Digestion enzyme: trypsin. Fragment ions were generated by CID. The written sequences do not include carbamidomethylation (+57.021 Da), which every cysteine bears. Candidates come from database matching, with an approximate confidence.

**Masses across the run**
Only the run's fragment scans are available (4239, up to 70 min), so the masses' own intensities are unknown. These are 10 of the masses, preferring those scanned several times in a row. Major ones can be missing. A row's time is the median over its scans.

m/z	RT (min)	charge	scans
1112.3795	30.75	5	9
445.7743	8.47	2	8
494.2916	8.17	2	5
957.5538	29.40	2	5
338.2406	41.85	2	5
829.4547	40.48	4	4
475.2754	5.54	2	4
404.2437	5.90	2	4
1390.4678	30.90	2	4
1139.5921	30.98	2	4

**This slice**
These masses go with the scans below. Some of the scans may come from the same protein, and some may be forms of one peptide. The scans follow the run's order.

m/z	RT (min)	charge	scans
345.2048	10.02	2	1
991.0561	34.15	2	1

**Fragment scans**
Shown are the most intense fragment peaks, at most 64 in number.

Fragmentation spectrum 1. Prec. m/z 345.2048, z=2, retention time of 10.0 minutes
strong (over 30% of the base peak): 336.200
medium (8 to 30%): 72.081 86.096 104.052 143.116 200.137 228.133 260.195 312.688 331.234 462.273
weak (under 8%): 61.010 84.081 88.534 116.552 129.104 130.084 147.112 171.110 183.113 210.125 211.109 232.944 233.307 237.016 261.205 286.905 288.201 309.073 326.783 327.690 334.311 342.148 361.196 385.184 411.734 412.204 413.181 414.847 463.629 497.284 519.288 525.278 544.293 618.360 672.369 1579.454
Likeliest peptide: AVGPAFK, 0.95
Assigned peaks:
  72.081 Imm-V
  84.081 Imm-K-17
  130.084 y(1)-17
  143.116 a(2)
  147.112 y(1)
  171.110 b(2)
  200.137 a(3)
  210.125 b(3)-18
  228.133 b(3)
  336.200 parent-18(2+)
  462.273 y(4)
  519.288 y(5)
  525.278 b(6)-18
  618.360 y(6)

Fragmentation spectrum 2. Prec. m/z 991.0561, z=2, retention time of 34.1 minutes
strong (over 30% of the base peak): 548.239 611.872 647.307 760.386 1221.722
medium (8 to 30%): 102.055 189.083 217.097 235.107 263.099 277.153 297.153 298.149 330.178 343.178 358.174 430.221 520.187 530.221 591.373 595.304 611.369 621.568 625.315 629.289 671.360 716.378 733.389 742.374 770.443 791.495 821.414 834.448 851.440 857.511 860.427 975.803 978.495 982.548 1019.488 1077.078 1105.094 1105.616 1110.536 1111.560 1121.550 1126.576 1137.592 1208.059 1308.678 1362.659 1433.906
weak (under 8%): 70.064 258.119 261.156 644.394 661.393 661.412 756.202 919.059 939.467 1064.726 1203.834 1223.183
Likeliest peptide: N[Deamidated]FLGDVIPPGITIVAQAVR, 0.70; alternatively another sequence or form, 0.30
Assigned peaks:
  70.064 Imm-P
  235.107 a(2)
  263.099 b(2)
  358.174 b(3)-18
  530.221 b(5)-18
  548.239 b(5)
  611.369 y(12)(2+)
  629.289 b(6)-18
  647.307 b(6)
  742.374 b(7)-18
  760.386 b(7)
  857.511 y(8)
  982.548 parent-17(2+)
  1221.722 y(12)
  1433.906 y(14)

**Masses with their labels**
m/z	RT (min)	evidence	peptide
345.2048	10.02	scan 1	AVGPAFK
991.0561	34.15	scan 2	N[Deamidated]FLGDVIPPGITIVAQAVR (uncertain)